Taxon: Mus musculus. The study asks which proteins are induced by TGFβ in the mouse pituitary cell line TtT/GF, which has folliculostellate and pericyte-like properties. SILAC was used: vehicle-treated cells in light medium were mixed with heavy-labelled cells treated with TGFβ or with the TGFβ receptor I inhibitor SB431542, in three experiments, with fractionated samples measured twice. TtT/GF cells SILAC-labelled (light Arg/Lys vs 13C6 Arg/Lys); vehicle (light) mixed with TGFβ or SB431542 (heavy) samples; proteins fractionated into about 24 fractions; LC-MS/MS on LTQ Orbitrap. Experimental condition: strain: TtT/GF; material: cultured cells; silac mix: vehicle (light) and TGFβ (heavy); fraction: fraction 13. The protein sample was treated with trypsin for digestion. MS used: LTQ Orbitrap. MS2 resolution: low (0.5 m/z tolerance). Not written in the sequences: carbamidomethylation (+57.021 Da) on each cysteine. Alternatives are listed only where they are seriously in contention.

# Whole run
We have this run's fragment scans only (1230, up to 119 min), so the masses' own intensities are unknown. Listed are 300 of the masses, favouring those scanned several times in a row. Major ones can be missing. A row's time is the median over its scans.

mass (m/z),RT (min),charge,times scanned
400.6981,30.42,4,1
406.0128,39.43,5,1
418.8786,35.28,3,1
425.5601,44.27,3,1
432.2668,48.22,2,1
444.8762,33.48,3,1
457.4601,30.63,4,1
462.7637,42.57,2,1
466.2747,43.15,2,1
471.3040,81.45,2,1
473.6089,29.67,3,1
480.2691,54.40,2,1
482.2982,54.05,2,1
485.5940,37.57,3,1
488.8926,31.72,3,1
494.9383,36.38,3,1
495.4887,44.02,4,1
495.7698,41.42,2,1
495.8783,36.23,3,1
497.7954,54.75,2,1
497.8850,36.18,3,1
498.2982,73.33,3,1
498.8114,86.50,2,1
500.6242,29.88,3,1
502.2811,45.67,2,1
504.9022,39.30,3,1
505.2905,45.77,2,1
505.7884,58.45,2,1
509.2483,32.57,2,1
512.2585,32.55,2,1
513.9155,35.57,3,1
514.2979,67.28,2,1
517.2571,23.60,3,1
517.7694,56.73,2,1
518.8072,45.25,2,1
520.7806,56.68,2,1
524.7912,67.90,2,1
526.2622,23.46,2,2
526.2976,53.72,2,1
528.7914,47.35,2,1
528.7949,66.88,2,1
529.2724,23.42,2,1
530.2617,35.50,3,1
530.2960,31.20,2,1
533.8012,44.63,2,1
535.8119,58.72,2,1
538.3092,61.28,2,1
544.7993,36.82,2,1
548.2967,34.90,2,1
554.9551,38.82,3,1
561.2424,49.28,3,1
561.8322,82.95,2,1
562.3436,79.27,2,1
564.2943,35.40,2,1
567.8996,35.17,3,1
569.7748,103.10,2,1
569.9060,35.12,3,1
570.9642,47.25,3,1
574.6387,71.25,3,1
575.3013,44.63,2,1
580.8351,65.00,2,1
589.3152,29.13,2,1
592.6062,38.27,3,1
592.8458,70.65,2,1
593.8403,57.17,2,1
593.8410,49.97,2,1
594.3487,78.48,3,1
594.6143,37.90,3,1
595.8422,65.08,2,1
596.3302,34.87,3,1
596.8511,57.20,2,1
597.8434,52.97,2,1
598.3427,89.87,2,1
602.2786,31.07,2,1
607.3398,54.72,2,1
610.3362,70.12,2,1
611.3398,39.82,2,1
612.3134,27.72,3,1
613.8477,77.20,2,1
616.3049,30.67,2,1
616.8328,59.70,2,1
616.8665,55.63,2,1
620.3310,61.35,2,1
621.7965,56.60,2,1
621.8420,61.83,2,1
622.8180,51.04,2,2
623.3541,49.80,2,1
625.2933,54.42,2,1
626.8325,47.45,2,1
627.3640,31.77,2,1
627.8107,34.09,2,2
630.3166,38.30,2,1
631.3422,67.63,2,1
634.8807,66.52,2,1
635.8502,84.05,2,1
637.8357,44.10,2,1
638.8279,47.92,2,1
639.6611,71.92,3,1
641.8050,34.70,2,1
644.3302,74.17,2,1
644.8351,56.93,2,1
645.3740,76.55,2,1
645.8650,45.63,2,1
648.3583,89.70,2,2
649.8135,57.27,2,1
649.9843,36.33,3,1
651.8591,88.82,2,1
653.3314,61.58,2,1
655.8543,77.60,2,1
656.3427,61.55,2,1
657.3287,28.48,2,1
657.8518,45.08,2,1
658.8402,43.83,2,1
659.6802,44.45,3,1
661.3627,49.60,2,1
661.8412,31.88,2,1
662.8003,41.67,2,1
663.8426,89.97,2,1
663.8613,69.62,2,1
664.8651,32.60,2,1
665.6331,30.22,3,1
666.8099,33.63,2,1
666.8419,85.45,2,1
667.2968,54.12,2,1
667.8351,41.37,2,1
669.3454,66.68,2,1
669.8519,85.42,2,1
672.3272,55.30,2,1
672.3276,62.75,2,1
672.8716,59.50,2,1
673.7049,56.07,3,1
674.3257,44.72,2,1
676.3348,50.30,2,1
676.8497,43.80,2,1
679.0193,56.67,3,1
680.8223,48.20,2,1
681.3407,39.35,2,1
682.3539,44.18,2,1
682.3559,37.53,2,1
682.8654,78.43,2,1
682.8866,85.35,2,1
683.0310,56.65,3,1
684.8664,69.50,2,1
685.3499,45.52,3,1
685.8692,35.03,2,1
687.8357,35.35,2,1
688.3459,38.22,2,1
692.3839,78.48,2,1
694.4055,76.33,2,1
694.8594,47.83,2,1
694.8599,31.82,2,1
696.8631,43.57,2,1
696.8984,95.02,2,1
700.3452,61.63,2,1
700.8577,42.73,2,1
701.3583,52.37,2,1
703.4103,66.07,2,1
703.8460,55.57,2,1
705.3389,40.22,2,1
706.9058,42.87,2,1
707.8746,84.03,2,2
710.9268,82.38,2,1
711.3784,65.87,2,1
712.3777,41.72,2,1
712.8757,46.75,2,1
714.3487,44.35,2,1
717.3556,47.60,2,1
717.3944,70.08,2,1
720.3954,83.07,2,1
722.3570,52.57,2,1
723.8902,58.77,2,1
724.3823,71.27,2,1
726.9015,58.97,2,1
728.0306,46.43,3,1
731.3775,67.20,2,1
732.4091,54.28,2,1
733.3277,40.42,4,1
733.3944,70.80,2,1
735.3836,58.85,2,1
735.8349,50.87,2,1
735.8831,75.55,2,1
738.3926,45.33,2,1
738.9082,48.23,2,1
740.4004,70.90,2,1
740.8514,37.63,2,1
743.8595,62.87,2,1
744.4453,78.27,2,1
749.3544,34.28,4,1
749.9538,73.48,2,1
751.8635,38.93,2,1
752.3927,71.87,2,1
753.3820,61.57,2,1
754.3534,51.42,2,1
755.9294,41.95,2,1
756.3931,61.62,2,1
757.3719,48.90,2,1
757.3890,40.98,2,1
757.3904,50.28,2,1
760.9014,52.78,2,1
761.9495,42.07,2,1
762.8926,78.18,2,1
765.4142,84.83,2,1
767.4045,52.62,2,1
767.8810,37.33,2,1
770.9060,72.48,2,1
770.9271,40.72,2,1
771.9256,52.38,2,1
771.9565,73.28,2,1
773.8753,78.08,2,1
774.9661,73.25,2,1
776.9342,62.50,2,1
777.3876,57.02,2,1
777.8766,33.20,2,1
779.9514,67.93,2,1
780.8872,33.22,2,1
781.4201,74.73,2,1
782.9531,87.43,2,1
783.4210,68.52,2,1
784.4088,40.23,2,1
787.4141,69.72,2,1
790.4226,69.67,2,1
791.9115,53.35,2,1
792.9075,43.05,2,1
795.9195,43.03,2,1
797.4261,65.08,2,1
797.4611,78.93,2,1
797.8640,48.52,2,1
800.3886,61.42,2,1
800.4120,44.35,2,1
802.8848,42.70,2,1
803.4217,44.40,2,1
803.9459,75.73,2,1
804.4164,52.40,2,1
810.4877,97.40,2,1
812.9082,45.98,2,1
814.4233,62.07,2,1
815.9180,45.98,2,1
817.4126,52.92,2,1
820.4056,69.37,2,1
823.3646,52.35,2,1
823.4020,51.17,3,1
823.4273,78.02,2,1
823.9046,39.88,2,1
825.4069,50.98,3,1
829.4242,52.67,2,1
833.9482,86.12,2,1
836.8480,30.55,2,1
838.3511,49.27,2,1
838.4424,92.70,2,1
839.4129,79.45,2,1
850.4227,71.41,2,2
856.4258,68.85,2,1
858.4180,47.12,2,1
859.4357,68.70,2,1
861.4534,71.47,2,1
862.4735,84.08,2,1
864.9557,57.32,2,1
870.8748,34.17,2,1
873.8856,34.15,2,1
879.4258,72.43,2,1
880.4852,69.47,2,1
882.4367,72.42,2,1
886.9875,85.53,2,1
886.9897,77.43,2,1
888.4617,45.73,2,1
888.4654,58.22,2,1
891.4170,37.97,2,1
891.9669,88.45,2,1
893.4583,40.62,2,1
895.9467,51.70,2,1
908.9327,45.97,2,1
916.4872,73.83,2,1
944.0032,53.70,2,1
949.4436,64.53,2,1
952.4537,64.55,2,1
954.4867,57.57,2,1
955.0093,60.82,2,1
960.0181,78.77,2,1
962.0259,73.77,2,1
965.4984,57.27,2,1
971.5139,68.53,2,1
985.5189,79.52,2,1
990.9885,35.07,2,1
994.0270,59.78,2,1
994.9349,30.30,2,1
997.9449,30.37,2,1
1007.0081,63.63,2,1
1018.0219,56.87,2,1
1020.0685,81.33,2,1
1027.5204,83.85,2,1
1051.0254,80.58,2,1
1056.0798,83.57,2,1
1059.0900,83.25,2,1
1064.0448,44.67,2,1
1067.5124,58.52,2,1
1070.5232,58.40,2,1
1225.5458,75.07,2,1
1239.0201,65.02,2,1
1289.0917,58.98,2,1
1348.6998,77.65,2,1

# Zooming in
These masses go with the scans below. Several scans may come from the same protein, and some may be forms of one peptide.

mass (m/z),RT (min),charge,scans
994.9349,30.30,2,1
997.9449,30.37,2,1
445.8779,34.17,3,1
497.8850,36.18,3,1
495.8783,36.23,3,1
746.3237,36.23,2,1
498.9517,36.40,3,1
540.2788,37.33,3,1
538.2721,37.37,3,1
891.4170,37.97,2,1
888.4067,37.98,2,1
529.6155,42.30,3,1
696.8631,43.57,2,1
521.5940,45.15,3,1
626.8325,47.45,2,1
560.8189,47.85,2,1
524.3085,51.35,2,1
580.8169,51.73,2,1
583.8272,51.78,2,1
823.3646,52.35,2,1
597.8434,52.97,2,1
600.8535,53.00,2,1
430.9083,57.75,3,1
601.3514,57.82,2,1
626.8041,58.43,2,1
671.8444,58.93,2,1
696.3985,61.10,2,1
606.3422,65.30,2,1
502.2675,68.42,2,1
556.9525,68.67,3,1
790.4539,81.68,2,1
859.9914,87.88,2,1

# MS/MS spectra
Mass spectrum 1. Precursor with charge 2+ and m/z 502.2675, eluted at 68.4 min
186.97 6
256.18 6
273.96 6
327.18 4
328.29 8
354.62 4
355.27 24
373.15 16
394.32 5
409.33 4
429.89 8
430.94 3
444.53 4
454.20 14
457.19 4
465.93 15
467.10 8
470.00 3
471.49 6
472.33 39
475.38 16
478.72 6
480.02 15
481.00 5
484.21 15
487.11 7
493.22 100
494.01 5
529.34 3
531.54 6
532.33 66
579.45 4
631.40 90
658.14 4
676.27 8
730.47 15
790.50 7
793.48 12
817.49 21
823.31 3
First choice: DASVVGFFR[+6.0201]
Est. probability: 99%
Protein: Protein disulfide-isomerase A3 (Pdia3, P27773)
Annotation: 493.22 (precursor-H2O++), 631.40 (y5+), 532.33 (y4+), 472.33 (b5+), 355.27 (b4-H2O+), 817.49 (y7+), 373.15 (b4+), 475.38 (y3+), 730.47 (y6+), 454.20 (b5-H2O+), 676.27 (b7+), 328.29 (y2+), 186.97 (b2+), 256.18 (b3-H2O+), 273.96 (b3+), 409.33 (y7++), 457.19 (y3-H2O+), 529.34 (b6+), 823.31 (b8+)

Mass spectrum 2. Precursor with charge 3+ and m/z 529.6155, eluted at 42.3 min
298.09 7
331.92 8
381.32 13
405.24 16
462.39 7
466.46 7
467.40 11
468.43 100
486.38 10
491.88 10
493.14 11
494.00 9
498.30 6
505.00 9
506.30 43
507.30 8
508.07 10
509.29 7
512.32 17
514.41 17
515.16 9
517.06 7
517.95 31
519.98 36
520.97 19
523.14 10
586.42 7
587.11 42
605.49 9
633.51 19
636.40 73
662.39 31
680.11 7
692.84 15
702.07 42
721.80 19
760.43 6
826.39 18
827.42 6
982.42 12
First choice: AIHEVFEVGVTSHR[+6.0201]
Est. probability: 99%
Protein: Ras-related GTP-binding protein C (Rragc, Q99K70)
Annotation: 468.43 (y12+++), 506.30 (y4+), 702.07 (y12++), 662.39 (y6+), 633.51 (y11++), 826.39 (b7+), 405.24 (y3+), 692.84 (y12-H2O++), 381.32 (y7++), 982.42 (b9+), 491.88 (b9++), 605.49 (y5+), 507.30 (y4+ 13C), 331.92 (y6++), 827.42 (b7+ 13C)

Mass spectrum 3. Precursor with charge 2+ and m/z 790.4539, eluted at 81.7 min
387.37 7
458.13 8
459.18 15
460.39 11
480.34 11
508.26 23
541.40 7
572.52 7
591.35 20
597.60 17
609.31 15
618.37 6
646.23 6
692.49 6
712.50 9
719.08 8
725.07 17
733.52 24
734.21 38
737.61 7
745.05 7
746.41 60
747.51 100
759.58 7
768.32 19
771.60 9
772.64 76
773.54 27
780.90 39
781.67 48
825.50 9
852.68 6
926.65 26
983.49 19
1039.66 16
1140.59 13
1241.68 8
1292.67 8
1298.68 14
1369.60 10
First choice: IPAGTTLTLDMLTVK[+6.0201]
Est. probability: 99%
Protein: N-acetylneuraminate-9-phosphate synthase (Nans, Q99J77)
Annotation: 781.67 (precursor-H2O++), 734.21 (y14++), 926.65 (y8+), 983.49 (b10+), 725.07 (y14-H2O++), 597.60 (y5+), 1039.66 (y9+), 1298.68 (y12+), 1140.59 (y10+), 1369.60 (y13+), 712.50 (y6+), 825.50 (y7+), 1241.68 (y11+), 737.61 (b8-H2O+), 541.40 (b6+)

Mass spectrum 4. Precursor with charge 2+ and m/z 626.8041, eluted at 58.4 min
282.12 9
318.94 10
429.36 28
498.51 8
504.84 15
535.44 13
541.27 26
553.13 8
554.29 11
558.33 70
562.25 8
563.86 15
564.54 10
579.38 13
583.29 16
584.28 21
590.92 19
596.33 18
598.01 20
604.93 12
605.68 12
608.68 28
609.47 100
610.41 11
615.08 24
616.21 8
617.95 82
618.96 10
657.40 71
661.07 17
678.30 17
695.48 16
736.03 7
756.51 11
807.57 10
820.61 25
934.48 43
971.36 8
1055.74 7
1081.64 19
First choice: GNFNYVEFTR[+6.0201]
Est. probability: 99%
Protein: Myosin regulatory light polypeptide 9 (Myl9, Q9CQ19)
Annotation: 617.95 (precursor-H2O++), 657.40 (y5+), 558.33 (y4+), 934.48 (y7+), 429.36 (y3+), 541.27 (y8++ or y4-NH3+), 820.61 (y6+), 1081.64 (y8+), 596.33 (b5+), 678.30 (b6-NH3+), 695.48 (b6+), 579.38 (b5-NH3+), 282.12 (y2+), 971.36 (b8+)

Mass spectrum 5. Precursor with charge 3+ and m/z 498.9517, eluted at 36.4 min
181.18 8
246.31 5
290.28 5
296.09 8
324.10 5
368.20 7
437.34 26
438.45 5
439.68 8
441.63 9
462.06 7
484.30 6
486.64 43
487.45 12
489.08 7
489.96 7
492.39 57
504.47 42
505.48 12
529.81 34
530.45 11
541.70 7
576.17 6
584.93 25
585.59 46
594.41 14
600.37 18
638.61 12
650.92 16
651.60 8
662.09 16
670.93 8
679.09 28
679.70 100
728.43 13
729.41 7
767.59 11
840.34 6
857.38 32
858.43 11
First choice: HGIEYQEK[+6.0201]PLLR[+6.0201]
Est. probability: 99%
Protein: Acyl-CoA 6-desaturase (Fads2, Q9Z0R9)
Annotation: 679.70 (y11++), 585.59 (y9-H2O++), 504.47 (y4+), 529.81 (y8++), 857.38 (b7+), 437.34 (b4+), 600.37 (b5+), 650.92 (y10++), 594.41 (y9++), 728.43 (b6+), 638.61 (y5+), 505.48 (y4+ 13C), 767.59 (y6+), 858.43 (b7+ 13C), 181.18 (y1+), 729.41 (b6+ 13C), 290.28 (b3-H2O+), 438.45 (b4+ 13C)

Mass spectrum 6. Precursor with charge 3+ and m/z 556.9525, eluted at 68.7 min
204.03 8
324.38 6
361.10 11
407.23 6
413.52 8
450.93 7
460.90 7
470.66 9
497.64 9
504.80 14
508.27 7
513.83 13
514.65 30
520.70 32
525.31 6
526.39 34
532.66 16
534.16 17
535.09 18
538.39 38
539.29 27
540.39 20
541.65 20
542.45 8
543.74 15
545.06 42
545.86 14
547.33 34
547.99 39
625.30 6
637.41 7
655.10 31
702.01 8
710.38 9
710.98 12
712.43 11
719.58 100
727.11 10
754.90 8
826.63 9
First choice: CAEGQALLNSVLHTR
Est. probability: 99%
Protein: Nesprin-1 (Syne1, Q6ZWR6)
Annotation: 719.58 (y13++), 526.39 (y4+), 655.10 (y12++), 513.83 (b10-H2O++), 712.43 (y6+), 361.10 (b3+), 826.63 (y7+), 710.38 (y13-H2O++), 470.66 (y8++ or b9-H2O++), 754.90 (y14++), 204.03 (a2+), 508.27 (y4-H2O+), 625.30 (y5+)

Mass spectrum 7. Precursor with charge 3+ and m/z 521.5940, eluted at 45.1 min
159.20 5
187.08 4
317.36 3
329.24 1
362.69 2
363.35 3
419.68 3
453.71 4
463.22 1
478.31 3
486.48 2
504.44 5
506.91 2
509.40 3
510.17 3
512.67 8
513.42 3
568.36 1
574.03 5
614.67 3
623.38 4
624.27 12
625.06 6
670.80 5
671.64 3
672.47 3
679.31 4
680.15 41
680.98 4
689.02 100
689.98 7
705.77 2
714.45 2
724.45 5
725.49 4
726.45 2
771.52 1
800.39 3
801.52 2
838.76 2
First choice: SVETGHLDGVFMHK[+6.0201]
Est. probability: 90%
Protein: Traf2 and NCK-interacting protein kinase (Tnik, P83510) (or a close relative)
Annotation: 689.02 (y12++), 680.15 (y12-H2O++), 624.27 (y11++), 159.20 (a2+), 574.03 (y10++), 187.08 (b2+), 568.36 (y4+)

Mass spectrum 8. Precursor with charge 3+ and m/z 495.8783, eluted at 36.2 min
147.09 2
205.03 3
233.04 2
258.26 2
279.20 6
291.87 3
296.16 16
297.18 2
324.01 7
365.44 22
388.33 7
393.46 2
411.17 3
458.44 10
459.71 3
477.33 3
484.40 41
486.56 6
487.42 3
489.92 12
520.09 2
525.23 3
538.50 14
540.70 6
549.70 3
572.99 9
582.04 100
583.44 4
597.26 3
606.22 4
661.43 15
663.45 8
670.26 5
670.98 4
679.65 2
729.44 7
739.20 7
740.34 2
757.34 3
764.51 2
First choice: CYSCGEFGHIQK
Est. probability: 99%
Protein: CCHC-type zinc finger nucleic acid binding protein (Cnbp, P53996)
Annotation: 582.04 (y10++), 365.44 (y6++), 296.16 (a2+), 661.43 (b11-H2O++), 538.50 (y9++), 489.92 (precursor-H2O+++), 458.44 (y8++), 572.99 (y10-H2O++), 663.45 (y11++), 729.44 (y6+), 739.20 (b6-H2O+), 388.33 (y3+), 670.26 (b11++), 606.22 (b10++), 411.17 (b3+), 757.34 (b6+), 549.70 (b9++), 147.09 (y1+), 740.34 (b6-H2O+ 13C)

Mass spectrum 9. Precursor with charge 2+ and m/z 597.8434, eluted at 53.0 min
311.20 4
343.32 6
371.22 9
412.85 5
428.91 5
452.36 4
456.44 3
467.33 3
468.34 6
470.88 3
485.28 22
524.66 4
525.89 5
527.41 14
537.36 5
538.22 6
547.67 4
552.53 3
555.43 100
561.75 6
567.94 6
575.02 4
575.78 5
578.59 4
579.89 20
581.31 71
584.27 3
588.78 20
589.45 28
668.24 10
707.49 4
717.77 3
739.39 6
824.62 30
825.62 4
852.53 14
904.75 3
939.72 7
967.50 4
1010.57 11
First choice: ALADPTVALPAR
Est. probability: 99%
Protein: Equilibrative nucleoside transporter 1 (Slc29a1, Q9JIM1)
Annotation: 824.62 (y8+), 588.78 (precursor-H2O++), 852.53 (b9+), 527.41 (y5+), 1010.57 (y10+), 668.24 (b7+), 371.22 (b4+), 939.72 (y9+), 468.34 (b5+), 739.39 (b8+), 412.85 (y8++), 825.62 (y8+ 13C), 456.44 (y4+)

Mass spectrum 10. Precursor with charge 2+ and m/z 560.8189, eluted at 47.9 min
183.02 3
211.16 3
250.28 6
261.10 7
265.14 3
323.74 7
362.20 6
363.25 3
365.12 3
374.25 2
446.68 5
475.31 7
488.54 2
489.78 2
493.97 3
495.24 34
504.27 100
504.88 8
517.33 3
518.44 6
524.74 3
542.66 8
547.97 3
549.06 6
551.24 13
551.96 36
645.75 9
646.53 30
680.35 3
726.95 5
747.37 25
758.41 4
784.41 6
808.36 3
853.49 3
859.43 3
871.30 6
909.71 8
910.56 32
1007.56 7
First choice: IPYTPGEIPK[+6.0201]
Est. probability: 99%
Protein: UDP-glucose 6-dehydrogenase (Ugdh, O70475)
Annotation: 504.27 (y9++), 551.96 (precursor-H2O++), 495.24 (y9-H2O++), 910.56 (y8+), 646.53 (y6+), 747.37 (y7+), 1007.56 (y9+), 323.74 (y6++), 250.28 (y2+), 871.30 (b8+), 758.41 (b7+), 853.49 (b8-H2O+), 211.16 (b2+), 374.25 (b3+)

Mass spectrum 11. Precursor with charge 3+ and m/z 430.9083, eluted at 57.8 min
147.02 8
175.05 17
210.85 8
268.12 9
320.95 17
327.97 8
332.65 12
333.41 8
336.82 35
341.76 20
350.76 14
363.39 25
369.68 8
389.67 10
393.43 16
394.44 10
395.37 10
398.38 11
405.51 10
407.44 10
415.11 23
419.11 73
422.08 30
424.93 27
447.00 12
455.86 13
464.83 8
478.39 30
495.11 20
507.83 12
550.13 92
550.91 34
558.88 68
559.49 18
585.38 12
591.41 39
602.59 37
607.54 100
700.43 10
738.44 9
First choice: SSQHLFLDLPK[+6.0201]
Est. probability: 99%
Protein: Methionine--tRNA ligase, cytoplasmic (Mars1, Q68FL6)
Annotation: 558.88 (y9++), 591.41 (y5+), 602.59 (y10++), 478.39 (y4+), 363.39 (y3+), 495.11 (y8++), 341.76 (b6-H2O++), 175.05 (b2+), 350.76 (b6++), 455.86 (b8-H2O++), 398.38 (b7-H2O++), 407.44 (b7++), 700.43 (b6+), 738.44 (y6+), 464.83 (b8++), 369.68 (y6++), 147.02 (a2+)

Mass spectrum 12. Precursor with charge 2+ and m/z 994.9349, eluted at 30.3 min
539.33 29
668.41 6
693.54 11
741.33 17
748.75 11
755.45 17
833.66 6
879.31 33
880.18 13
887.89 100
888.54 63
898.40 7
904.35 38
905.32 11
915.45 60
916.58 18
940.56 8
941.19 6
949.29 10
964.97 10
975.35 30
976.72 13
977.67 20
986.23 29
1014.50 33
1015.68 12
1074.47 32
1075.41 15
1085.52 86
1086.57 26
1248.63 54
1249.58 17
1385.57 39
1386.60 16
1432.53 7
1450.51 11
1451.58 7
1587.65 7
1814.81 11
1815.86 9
First choice: VDCTQHYAVCSEHQVR
Est. probability: 99%
Protein: Thioredoxin domain-containing protein 5 (Txndc5, Q91W90)
Annotation: 887.89 (y14++), 1085.52 (y9+), 915.45 (y7+), 1248.63 (y10+), 1385.57 (y11+), 904.35 (b7+), 1014.50 (y8+), 1074.47 (b9+), 975.35 (b8+), 539.33 (y4+), 986.23 (precursor-H2O++), 1086.57 (y9+ 13C), 916.58 (y7+ 13C), 1249.58 (y10+ 13C), 755.45 (y6+), 741.33 (b6+), 1386.60 (y11+ 13C), 1075.41 (b9+ 13C), 1015.68 (y8+ 13C), 693.54 (y11++), 1450.51 (b12+), 905.32 (b7+ 13C), 1814.81 (b15+), 1815.86 (b15+ 13C), 1587.65 (b13+), 898.40 (y7-NH3+), 1451.58 (b12+ 13C), 1432.53 (b12-H2O+), 668.41 (y5+)

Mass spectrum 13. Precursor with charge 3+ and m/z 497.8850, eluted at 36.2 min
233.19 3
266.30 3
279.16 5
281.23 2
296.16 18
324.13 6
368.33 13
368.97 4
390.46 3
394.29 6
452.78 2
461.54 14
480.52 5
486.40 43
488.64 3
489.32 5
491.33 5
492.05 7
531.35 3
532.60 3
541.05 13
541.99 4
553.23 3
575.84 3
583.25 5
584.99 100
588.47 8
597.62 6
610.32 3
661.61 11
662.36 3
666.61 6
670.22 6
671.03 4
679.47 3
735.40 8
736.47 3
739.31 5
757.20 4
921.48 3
Relative to scan 8, this peptide measures about 6.02 Da heavier. The peaks in common include scan 8's b6+ and b11++. Moved by the same mass, divided by the ion's charge: that scan's y3+ to 394.29, y6+ to 735.40, y6++ to 368.33, y8++ to 461.54, y10++ to 584.99.
First choice: CYSCGEFGHIQK[+6.0201]
Est. probability: 99%
Protein: CCHC-type zinc finger nucleic acid binding protein (Cnbp, P53996)
Annotation: 584.99 (y10++), 296.16 (a2+), 461.54 (y8++), 541.05 (y9++ or b9-H2O++), 368.33 (y6++), 661.61 (b11-H2O++ or b11-NH3++), 735.40 (y6+), 588.47 (y5+), 324.13 (b2+), 394.29 (y3+), 670.22 (b11++), 757.20 (b6+), 736.47 (y6+ 13C), 266.30 (y4++), 531.35 (y4+), 921.48 (y8+), 553.23 (b4-H2O+), 281.23 (y2+)

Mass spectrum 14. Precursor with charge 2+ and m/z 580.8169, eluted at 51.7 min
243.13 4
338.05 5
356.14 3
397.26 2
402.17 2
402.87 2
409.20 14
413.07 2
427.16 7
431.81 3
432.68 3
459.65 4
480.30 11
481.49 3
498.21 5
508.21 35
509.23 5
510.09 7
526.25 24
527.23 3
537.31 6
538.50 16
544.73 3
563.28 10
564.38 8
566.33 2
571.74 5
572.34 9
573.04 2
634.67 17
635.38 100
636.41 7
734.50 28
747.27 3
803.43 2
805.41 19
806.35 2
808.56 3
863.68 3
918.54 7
First choice: ELLAVPNNYK
Est. probability: 99%
Protein: Phosphoserine aminotransferase (Psat1, Q99K85)
Annotation: 635.38 (y5+), 508.21 (b5-H2O+), 734.50 (y6+), 526.25 (b5+), 805.41 (y7+), 538.50 (y4+), 409.20 (b4-H2O+), 636.41 (y5+ 13C), 918.54 (y8+), 427.16 (b4+), 509.23 (b5-H2O+ 13C), 243.13 (b2+), 356.14 (b3+), 527.23 (b5+ 13C), 806.35 (y7+ 13C)

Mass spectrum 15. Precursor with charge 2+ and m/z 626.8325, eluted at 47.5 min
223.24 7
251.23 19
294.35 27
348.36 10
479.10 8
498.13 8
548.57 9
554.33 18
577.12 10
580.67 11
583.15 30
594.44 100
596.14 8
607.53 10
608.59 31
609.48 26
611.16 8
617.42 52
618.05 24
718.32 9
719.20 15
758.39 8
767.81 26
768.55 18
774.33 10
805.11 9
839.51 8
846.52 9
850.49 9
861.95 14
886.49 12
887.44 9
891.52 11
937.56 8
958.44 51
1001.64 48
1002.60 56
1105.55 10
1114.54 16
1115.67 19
First choice: HLDLSNVASYK[+6.0201]
Est. probability: 99%
Protein: Protein kinase C and casein kinase substrate in neurons protein 2 (Pacsin2, Q9WVE8)
Annotation: 1002.60 (y9+), 617.42 (precursor-H2O++), 1115.67 (y10+), 251.23 (b2+), 774.33 (y7+), 348.36 (b3-H2O+), 850.49 (b8+), 937.56 (b9+), 479.10 (b4+), 223.24 (a2+)

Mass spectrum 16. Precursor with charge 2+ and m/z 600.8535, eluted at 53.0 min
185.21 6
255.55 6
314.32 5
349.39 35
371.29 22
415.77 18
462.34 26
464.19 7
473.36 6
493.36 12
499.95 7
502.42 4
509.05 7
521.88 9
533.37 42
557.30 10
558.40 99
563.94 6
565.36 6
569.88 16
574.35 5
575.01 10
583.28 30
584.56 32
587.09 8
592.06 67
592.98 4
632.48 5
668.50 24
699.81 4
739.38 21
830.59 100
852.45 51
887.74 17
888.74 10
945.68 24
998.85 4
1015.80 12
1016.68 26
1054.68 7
Relative to scan 9, the neutral mass is about 6.02 Da heavier. The peaks in common include scan 9's b4+, b7+, b8+ and b9+. Moved by the same mass, divided by the ion's charge: scan 9's y4+ to 462.34, y5+ to 533.37, y8+ to 830.59, y8++ to 415.77, y9+ to 945.68.
First choice: ALADPTVALPAR[+6.0201]
Est. probability: 99%
Protein: Equilibrative nucleoside transporter 1 (Slc29a1, Q9JIM1)
Annotation: 830.59 (y8+), 592.06 (precursor-H2O++), 852.45 (b9+), 533.37 (y5+), 349.39 (y3+), 462.34 (y4+), 1016.68 (y10+), 945.68 (y9+), 668.50 (b7+), 371.29 (b4+), 739.38 (b8+), 415.77 (y8++), 499.95 (y10-H2O++), 509.05 (y10++), 185.21 (b2+), 473.36 (y9++), 565.36 (y11++), 632.48 (y6+), 998.85 (y10-H2O+)

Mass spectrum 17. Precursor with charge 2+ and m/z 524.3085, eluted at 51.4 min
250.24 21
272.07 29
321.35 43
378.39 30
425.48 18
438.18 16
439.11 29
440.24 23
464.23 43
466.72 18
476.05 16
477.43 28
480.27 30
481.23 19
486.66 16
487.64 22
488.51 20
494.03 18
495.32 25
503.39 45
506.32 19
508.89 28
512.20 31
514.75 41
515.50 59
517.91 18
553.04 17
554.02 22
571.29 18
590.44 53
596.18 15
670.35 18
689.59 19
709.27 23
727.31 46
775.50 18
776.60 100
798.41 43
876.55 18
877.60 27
First choice: DGVSVLVGAPK[+6.0201]
Est. probability: 99%
Protein: Integrin alpha-5 (Itga5, P11688)
Annotation: 776.60 (y8+), 515.50 (precursor-H2O++), 590.44 (y6+), 727.31 (b8+), 321.35 (y3+), 798.41 (b9+), 378.39 (y4+), 272.07 (b3+), 477.43 (y5+), 877.60 (b10-H2O+), 250.24 (y2+), 689.59 (y7+), 670.35 (b7+), 571.29 (b6+)

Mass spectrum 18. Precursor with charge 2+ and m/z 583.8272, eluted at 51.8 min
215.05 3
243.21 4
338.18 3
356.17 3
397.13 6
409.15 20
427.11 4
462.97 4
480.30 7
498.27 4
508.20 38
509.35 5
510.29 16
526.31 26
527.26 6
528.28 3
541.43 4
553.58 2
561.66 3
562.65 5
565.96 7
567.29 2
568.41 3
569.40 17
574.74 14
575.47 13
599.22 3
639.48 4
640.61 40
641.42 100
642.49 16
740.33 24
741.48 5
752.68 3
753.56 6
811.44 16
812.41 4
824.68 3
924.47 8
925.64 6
Relative to scan 14, this peptide measures about 6.02 Da heavier. Recurring here: that scan's b2+, b3+ and b4+. Moved by the same mass: that scan's y5+ to 641.42, y6+ to 740.33, y7+ to 811.44, y8+ to 924.47.
First choice: ELLAVPNNYK[+6.0201]
Est. probability: 85%
Other contenders: something else [15%]
Protein: Phosphoserine aminotransferase (Psat1, Q99K85)
Annotation: 641.42 (y5+), 526.31 (b5+ or y4-H2O+), 740.33 (y6+), 409.15 (b4-H2O+), 811.44 (y7+), 642.49 (y5+ 13C), 574.74 (precursor-H2O++), 924.47 (y8+), 741.48 (y6+ 13C), 498.27 (a5+), 243.21 (b2+), 427.11 (b4+), 812.41 (y7+ 13C), 338.18 (b3-H2O+), 215.05 (a2+), 356.17 (b3+)

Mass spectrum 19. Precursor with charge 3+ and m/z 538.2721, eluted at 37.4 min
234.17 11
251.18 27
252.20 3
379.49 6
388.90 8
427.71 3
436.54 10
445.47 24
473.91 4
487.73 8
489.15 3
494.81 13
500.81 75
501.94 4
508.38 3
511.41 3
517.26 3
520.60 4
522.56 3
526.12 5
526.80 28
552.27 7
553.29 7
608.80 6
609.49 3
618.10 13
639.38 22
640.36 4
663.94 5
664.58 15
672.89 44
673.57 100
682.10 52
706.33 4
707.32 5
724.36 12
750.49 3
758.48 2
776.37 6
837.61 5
First choice: IHQESELHSYLTR
Est. probability: 99%
Protein: E3 ubiquitin-protein ligase CHIP (Stub1, Q9WUD1)
Annotation: 500.81 (y12+++), 682.10 (y11++), 672.89 (y11-H2O++), 251.18 (b2+), 445.47 (y7++), 639.38 (y5+), 494.81 (y12-H2O+++), 618.10 (y10++), 724.36 (b6+), 234.17 (b2-NH3+), 436.54 (y7-H2O++), 487.73 (b8++), 388.90 (y6++), 553.29 (y9++), 552.27 (y4+), 776.37 (y6+), 837.61 (b7+), 640.36 (y5+ 13C), 706.33 (b6-H2O+), 750.49 (y12++), 508.38 (b4+)

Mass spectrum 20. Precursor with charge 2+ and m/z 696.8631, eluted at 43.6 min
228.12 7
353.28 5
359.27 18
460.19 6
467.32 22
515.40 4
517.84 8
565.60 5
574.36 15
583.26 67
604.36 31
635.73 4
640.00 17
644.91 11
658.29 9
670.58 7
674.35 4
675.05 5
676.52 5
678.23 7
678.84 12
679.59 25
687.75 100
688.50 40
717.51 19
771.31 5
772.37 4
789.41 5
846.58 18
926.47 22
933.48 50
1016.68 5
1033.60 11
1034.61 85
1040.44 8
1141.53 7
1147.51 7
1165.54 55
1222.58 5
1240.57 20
First choice: NLMTSEIHNTVK[+6.0201]
Est. probability: 99%
Protein: Centromere/kinetochore protein zw10 homolog (Zw10, O54692)
Annotation: 687.75 (precursor-H2O++), 1034.61 (y9+), 583.26 (y10++), 1165.54 (y10+), 933.48 (y8+), 604.36 (y5+), 467.32 (y4+), 926.47 (b8+), 1240.57 (b11+), 717.51 (y6+), 359.27 (b3+ or y6++), 846.58 (y7+), 640.00 (y11++), 574.36 (y10-H2O++), 658.29 (b6-H2O+), 517.84 (y9++), 1040.44 (b9+), 228.12 (b2+), 1141.53 (b10+), 1147.51 (y10-H2O+), 460.19 (b4+), 1222.58 (b11-H2O+), 1016.68 (y9-H2O+), 353.28 (y3+), 771.31 (b7-H2O+), 789.41 (b7+)

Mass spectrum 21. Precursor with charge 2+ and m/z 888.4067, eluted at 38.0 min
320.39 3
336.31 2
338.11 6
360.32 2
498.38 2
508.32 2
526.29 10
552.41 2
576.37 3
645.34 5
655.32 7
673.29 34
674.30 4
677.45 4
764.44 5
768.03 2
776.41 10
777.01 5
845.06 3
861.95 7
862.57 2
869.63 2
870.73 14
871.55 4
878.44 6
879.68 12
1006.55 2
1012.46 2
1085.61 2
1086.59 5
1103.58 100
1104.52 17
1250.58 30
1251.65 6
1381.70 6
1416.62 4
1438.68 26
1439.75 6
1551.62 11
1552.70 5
First choice: SHLGMFPQNSTSEANR
Est. probability: 99%
Protein: Peptidyl-tRNA hydrolase 2, mitochondrial (Ptrh2, Q8R2Y8)
Annotation: 1103.58 (y10+), 673.29 (b6+), 1250.58 (y11+), 1438.68 (y13+), 1104.52 (y10+ 13C), 879.68 (precursor-H2O++), 1551.62 (y14+), 776.41 (y14++), 526.29 (b5+), 655.32 (b6-H2O+), 1251.65 (y11+ 13C), 338.11 (b3+), 1439.75 (y13+ 13C), 1381.70 (y12+), 878.44 (y8+), 645.34 (a6+), 1552.70 (y14+ 13C), 1086.59 (y10-NH3+), 764.44 (y7+), 677.45 (y6+), 674.30 (b6+ 13C), 1416.62 (b13+), 845.06 (y15++), 576.37 (y5+), 1085.61 (y10-H2O+), 1012.46 (b9+), 360.32 (y3+), 508.32 (b5-H2O+), 498.38 (a5+), 1006.55 (y9+)

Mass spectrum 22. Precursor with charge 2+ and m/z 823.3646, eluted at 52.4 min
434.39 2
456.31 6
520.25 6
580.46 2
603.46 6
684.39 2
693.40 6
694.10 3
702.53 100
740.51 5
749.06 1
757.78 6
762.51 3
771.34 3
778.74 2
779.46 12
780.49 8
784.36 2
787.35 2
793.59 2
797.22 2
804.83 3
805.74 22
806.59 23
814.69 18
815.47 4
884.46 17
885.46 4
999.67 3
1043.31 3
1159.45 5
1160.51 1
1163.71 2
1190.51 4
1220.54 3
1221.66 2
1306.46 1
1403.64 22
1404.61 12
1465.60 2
First choice: NQPFCDGSHFFQR[+6.0201]
Est. probability: 99%
Protein: CDGSH iron-sulfur domain-containing protein 3, mitochondrial (Cisd3, B1AR13)
Annotation: 702.53 (y11++), 1403.64 (y11+), 814.69 (precursor-H2O++), 884.46 (y7+), 1404.61 (y11+ 13C), 603.46 (y4+), 456.31 (y3+), 693.40 (y11-H2O++), 1159.45 (y9+), 740.51 (y5+), 885.46 (y7+ 13C), 1190.51 (b10+), 1043.31 (b9+), 762.51 (b6+), 999.67 (y8+), 580.46 (y9++), 1465.60 (b12+), 1160.51 (y9+ 13C)

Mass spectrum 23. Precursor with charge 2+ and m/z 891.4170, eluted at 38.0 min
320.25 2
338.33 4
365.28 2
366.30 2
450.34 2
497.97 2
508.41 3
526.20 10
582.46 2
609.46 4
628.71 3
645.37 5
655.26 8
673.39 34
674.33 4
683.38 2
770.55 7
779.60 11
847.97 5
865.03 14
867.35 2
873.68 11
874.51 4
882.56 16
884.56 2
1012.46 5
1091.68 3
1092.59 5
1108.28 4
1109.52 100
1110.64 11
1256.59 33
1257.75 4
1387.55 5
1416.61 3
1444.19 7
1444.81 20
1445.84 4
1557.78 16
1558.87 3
Compared with scan 21, the neutral mass is about 6.02 Da heavier. Recurring here: scan 21's b3+, b5+, b6+ and b13+. Moved by the same mass: that scan's y3+ to 366.30, y5+ to 582.46, y6+ to 683.38, y8+ to 884.56, y10+ to 1109.52.
First choice: SHLGMFPQNSTSEANR[+6.0201]
Est. probability: 99%
Protein: Peptidyl-tRNA hydrolase 2, mitochondrial (Ptrh2, Q8R2Y8)
Annotation: 1109.52 (y10+), 673.39 (b6+), 1256.59 (y11+), 1444.81 (y13+), 1557.78 (y14+), 882.56 (precursor-H2O++), 779.60 (y14++), 1110.64 (y10+ 13C), 526.20 (b5+), 655.26 (b6-H2O+), 847.97 (y15++), 1092.59 (y10-NH3+), 1387.55 (y12+), 645.37 (a6+), 1257.75 (y11+ 13C), 1445.84 (y13+ 13C), 674.33 (b6+ 13C), 338.33 (b3+), 1558.87 (y14+ 13C), 1416.61 (b13+), 628.71 (y11++), 508.41 (b5-H2O+), 1091.68 (y10-H2O+), 366.30 (y3+), 582.46 (y5+), 320.25 (b3-H2O+), 884.56 (y8+), 867.35 (y8-NH3+), 683.38 (y6+)

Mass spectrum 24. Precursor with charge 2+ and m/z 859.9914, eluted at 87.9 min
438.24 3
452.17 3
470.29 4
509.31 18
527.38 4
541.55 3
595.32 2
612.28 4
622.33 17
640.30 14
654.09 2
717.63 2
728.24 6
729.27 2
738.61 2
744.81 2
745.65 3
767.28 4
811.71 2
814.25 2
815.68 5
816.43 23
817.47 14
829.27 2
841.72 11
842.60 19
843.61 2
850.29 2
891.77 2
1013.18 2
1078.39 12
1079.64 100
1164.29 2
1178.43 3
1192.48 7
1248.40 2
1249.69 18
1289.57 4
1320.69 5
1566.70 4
First choice: AITIAGIPQSIIECVK[+6.0201]
Est. probability: 99%
Protein: Poly(rC)-binding protein 2 (Pcbp2, Q61990)
Annotation: 1079.64 (y9+), 509.31 (b6-H2O+), 1249.69 (y11+), 622.33 (b7-H2O+), 640.30 (b7+), 1192.48 (y10+), 1320.69 (y12+), 612.28 (a7+), 1566.70 (b15+), 527.38 (b6+), 1289.57 (b13-H2O+), 470.29 (b5+), 767.28 (y6+), 1178.43 (b12+), 452.17 (b5-H2O+)

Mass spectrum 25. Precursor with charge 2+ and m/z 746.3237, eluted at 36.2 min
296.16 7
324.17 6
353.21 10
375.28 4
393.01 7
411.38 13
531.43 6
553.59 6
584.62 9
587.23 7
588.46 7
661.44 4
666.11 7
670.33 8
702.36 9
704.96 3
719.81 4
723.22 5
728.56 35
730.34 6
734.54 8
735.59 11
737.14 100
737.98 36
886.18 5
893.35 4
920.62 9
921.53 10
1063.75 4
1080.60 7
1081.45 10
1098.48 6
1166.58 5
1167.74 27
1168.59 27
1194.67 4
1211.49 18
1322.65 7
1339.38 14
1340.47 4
Same neutral mass as scan 13, in a different charge state and at about the same time. Shared peaks include scan 13's b2+, b11++, y4+, y5+, y6+, y8+ and y10++.
First choice: CYSCGEFGHIQK[+6.0201]
Est. probability: 99%
Protein: CCHC-type zinc finger nucleic acid binding protein (Cnbp, P53996)
Annotation: 737.14 (precursor-H2O++), 1168.59 (y10+), 1211.49 (b10+), 1339.38 (b11+), 411.38 (b3+), 735.59 (y6+), 1081.45 (y9+), 921.53 (y8+), 584.62 (y10++), 670.33 (b11++), 588.46 (y5+), 1322.65 (b11-NH3+), 1080.60 (b9-H2O+), 296.16 (a2+), 393.01 (b3-H2O+), 324.17 (b2+), 531.43 (y4+), 1098.48 (b9+), 886.18 (b7-H2O+), 1340.47 (b11+ 13C)

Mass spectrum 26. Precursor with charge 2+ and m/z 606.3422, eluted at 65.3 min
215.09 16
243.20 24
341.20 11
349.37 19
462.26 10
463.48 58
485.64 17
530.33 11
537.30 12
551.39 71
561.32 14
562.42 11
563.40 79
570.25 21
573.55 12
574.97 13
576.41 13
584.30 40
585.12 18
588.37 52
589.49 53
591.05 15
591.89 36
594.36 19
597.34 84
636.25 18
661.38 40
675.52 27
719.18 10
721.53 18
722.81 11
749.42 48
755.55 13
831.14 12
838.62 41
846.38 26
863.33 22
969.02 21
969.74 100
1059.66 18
First choice: LEMYVLNPVK[+6.0201]
Est. probability: 99%
Protein: Microtubule-associated protein 1B (Map1b, P14873)
Annotation: 969.74 (y8+), 597.34 (precursor-H2O++), 463.48 (y4+), 749.42 (b6+), 838.62 (y7+), 675.52 (y6+), 243.20 (b2+), 349.37 (y3+), 1059.66 (b9+), 636.25 (b5+), 485.64 (y8++), 215.09 (a2+), 576.41 (y5+), 537.30 (b4+)

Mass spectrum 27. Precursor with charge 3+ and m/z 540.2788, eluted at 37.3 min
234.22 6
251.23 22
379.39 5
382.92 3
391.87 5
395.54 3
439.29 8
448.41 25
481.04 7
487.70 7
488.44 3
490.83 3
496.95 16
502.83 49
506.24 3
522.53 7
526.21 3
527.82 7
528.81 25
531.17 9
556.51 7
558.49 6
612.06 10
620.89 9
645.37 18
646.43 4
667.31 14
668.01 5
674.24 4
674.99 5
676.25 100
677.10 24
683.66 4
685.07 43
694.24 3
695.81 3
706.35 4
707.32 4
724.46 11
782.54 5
Compared with scan 19, the neutral mass is about 6.02 Da heavier. The peaks in common include that scan's b2+ and b6+. Shifted by that mass, divided by the ion's charge: scan 19's y4+ to 558.49, y5+ to 645.37, y6+ to 782.54, y6++ to 391.87, y7++ to 448.41.
First choice: IHQESELHSYLTR[+6.0201]
Est. probability: 99%
Protein: E3 ubiquitin-protein ligase CHIP (Stub1, Q9WUD1)
Annotation: 502.83 (y12+++), 685.07 (y11++), 448.41 (y7++), 251.23 (b2+), 645.37 (y5+), 724.46 (b6+), 612.06 (y10-H2O++), 620.89 (y10++), 531.17 (b9++), 439.29 (y7-H2O++), 556.51 (y9++), 558.49 (y4+), 379.39 (b3+), 782.54 (y6+), 391.87 (y6++), 646.43 (y5+ 13C)

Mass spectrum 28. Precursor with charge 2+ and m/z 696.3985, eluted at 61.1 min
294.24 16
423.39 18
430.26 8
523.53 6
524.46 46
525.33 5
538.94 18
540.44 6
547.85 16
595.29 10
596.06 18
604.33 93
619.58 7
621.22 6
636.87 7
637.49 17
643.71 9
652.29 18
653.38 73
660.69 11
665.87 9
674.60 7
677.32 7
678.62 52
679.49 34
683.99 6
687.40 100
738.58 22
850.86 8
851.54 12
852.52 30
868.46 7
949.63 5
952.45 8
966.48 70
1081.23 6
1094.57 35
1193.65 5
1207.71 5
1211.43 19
First choice: ALLQNNTLTELR[+6.0201]
Est. probability: 99%
Protein: Leiomodin-1 (Lmod1, Q8BVA4)
Annotation: 687.40 (precursor-H2O++), 604.33 (y10++), 966.48 (y8+), 524.46 (y4+), 1094.57 (y9+), 852.52 (y7+), 738.58 (y6+), 423.39 (y3+), 538.94 (y9-H2O++), 637.49 (y5+), 294.24 (y2+), 547.85 (y9++), 851.54 (b8-NH3+), 595.29 (y10-H2O++), 952.45 (b9-NH3+), 868.46 (b8+), 619.58 (y5-H2O+), 523.53 (b5-NH3+), 540.44 (b5+), 1193.65 (b11-H2O+), 1207.71 (y10+), 949.63 (y8-NH3+), 525.33 (y4+ 13C)

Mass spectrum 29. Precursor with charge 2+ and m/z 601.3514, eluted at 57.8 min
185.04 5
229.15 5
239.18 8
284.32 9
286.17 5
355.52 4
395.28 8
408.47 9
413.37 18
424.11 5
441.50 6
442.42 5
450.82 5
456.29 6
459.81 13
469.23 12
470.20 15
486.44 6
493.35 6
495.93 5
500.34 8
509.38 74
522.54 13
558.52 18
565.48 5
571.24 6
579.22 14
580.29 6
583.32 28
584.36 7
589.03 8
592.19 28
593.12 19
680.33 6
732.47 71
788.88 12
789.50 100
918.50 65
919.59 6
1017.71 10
First choice: ALVEGPLNNLR[+6.0201]
Est. probability: 99%
Protein: Regulator of nonsense transcripts 1 (Upf1, Q9EPU0)
Annotation: 789.50 (y7+), 509.38 (y9++), 732.47 (y6+), 918.50 (y8+), 413.37 (b4+), 470.20 (b5+), 459.81 (y8++), 522.54 (y4+), 1017.71 (y9+), 284.32 (b3+), 408.47 (y3+), 395.28 (b4-H2O+ or y7++), 680.33 (b7+), 919.59 (y8+ 13C), 185.04 (b2+)

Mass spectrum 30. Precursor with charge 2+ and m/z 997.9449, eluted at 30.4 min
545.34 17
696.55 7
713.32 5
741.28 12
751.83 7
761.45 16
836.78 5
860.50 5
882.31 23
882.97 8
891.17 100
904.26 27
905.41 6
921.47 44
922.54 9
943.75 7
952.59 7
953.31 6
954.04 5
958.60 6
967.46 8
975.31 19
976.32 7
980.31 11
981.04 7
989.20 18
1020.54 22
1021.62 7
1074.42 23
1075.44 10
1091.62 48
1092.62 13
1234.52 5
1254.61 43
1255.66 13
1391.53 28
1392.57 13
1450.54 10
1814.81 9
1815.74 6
Against scan 12, this peptide measures about 6.02 Da heavier. Recurring here: scan 12's b6+, b7+, b8+, b9+, b12+ and b15+. Moved by the same mass: that scan's y4+ to 545.34, y6+ to 761.45, y7+ to 921.47, y8+ to 1020.54, y9+ to 1091.62.
First choice: VDCTQHYAVCSEHQVR[+6.0201]
Est. probability: 99%
Protein: Thioredoxin domain-containing protein 5 (Txndc5, Q91W90)
Annotation: 891.17 (y14++), 1091.62 (y9+), 921.47 (y7+), 1254.61 (y10+), 1391.53 (y11+), 904.26 (b7+), 1074.42 (b9+), 1020.54 (y8+), 975.31 (b8+), 989.20 (precursor-H2O++), 545.34 (y4+), 761.45 (y6+), 1392.57 (y11+ 13C), 1092.62 (y9+ 13C), 1255.66 (y10+ 13C), 741.28 (b6+), 1075.44 (b9+ 13C), 1450.54 (b12+), 922.54 (y7+ 13C), 1814.81 (b15+), 1021.62 (y8+ 13C), 696.55 (y11++), 976.32 (b8+ 13C), 905.41 (b7+ 13C), 1815.74 (b15+ 13C), 1234.52 (b10+), 713.32 (a6+)

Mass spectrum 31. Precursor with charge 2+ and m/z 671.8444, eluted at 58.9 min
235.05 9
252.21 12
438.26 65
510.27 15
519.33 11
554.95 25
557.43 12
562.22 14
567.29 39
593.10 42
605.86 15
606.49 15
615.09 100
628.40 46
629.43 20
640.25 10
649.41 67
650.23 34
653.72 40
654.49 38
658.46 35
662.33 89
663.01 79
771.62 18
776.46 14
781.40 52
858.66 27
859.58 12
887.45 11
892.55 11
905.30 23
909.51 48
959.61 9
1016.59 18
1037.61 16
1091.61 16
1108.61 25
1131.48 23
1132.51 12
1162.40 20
First choice: AYAQQLTEWAR[+6.0201]
Est. probability: 99%
Protein: Protein kinase C and casein kinase substrate in neurons protein 2 (Pacsin2, Q9WVE8)
Annotation: 663.01 (precursor-H2O++), 438.26 (y3+), 781.40 (y6+), 909.51 (y7+), 567.29 (y4+), 554.95 (y9++), 1108.61 (y9+), 905.30 (b8+), 1037.61 (y8+), 1091.61 (b9+), 510.27 (y8-H2O++), 776.46 (b7+), 562.22 (b5+), 252.21 (y2+), 519.33 (y8++), 887.45 (b8-H2O+), 892.55 (y7-NH3+), 235.05 (b2+)

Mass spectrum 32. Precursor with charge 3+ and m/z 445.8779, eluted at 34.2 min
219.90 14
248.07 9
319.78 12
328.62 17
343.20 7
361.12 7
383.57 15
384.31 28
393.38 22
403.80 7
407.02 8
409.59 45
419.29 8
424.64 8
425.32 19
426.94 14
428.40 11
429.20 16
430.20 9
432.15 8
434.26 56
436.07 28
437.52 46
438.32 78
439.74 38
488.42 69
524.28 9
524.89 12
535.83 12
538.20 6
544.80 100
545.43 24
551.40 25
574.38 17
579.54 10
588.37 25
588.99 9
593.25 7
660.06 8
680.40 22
First choice: CSLTGHELPCR[+6.0201]
Est. probability: 99%
Protein: Surfeit locus protein 2 (Surf2, P09926)
Annotation: 544.80 (y9++), 438.32 (y3+), 488.42 (y8++), 437.52 (y7++), 409.59 (y6++), 384.31 (b7-H2O++), 551.40 (y4+), 588.37 (y10++), 393.38 (b7++), 680.40 (y5+), 328.62 (b6++), 248.07 (b2+), 361.12 (b3+), 343.20 (b3-H2O+)

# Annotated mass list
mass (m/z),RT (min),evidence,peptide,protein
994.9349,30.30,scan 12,VDCTQHYAVCSEHQVR,Txndc5
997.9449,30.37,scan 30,VDCTQHYAVCSEHQVR[+6.0201],Txndc5
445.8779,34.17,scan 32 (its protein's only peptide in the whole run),CSLTGHELPCR[+6.0201],Surf2 (rests on one peptide)
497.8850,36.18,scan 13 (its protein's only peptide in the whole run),CYSCGEFGHIQK[+6.0201],Cnbp (rests on one peptide)
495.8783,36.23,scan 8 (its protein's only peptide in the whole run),CYSCGEFGHIQK,Cnbp (rests on one peptide)
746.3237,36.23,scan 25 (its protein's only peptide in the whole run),CYSCGEFGHIQK[+6.0201],Cnbp (rests on one peptide)
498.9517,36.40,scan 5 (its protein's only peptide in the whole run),HGIEYQEK[+6.0201]PLLR[+6.0201],Fads2 (rests on one peptide)
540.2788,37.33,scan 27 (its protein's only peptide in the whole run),IHQESELHSYLTR[+6.0201],Stub1 (rests on one peptide)
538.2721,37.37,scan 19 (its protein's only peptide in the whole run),IHQESELHSYLTR,Stub1 (rests on one peptide)
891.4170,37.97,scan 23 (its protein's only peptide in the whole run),SHLGMFPQNSTSEANR[+6.0201],Ptrh2 (rests on one peptide)
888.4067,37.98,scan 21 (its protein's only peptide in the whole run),SHLGMFPQNSTSEANR,Ptrh2 (rests on one peptide)
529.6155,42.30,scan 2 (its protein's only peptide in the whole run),AIHEVFEVGVTSHR[+6.0201],Rragc (rests on one peptide)
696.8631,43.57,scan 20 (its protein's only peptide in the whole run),NLMTSEIHNTVK[+6.0201],Zw10 (rests on one peptide)
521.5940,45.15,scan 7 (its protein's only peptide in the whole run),SVETGHLDGVFMHK[+6.0201],Tnik (or a close relative) (rests on one peptide)
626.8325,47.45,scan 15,HLDLSNVASYK[+6.0201],Pacsin2
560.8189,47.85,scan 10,IPYTPGEIPK[+6.0201],Ugdh
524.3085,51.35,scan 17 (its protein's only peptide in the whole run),DGVSVLVGAPK[+6.0201],Itga5 (rests on one peptide)
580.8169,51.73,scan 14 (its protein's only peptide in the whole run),ELLAVPNNYK,Psat1 (rests on one peptide)
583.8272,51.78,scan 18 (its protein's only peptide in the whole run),ELLAVPNNYK[+6.0201],Psat1 (rests on one peptide)
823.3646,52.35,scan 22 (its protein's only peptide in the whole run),NQPFCDGSHFFQR[+6.0201],Cisd3 (rests on one peptide)
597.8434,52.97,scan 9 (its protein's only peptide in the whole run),ALADPTVALPAR,Slc29a1 (rests on one peptide)
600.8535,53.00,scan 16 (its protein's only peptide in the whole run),ALADPTVALPAR[+6.0201],Slc29a1 (rests on one peptide)
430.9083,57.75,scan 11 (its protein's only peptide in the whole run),SSQHLFLDLPK[+6.0201],Mars1 (rests on one peptide)
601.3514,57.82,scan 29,ALVEGPLNNLR[+6.0201],Upf1
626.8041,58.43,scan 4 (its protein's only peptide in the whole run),GNFNYVEFTR[+6.0201],Myl9 (rests on one peptide)
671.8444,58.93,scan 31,AYAQQLTEWAR[+6.0201],Pacsin2
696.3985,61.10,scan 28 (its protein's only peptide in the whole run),ALLQNNTLTELR[+6.0201],Lmod1 (rests on one peptide)
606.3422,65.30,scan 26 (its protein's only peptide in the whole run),LEMYVLNPVK[+6.0201],Map1b (rests on one peptide)
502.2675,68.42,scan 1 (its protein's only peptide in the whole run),DASVVGFFR[+6.0201],Pdia3 (rests on one peptide)
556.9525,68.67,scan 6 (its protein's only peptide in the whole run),CAEGQALLNSVLHTR,Syne1 (rests on one peptide)
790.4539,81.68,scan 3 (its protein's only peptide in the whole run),IPAGTTLTLDMLTVK[+6.0201],Nans (rests on one peptide)
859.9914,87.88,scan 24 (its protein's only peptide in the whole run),AITIAGIPQSIIECVK[+6.0201],Pcbp2 (rests on one peptide)

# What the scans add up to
- Scans 15 and 31: 2 peptides of Protein kinase C and casein kinase substrate in neurons protein 2 (Pacsin2, Q9WVE8). These scans cover residues 54-64 and 254-264 of its 486 residues.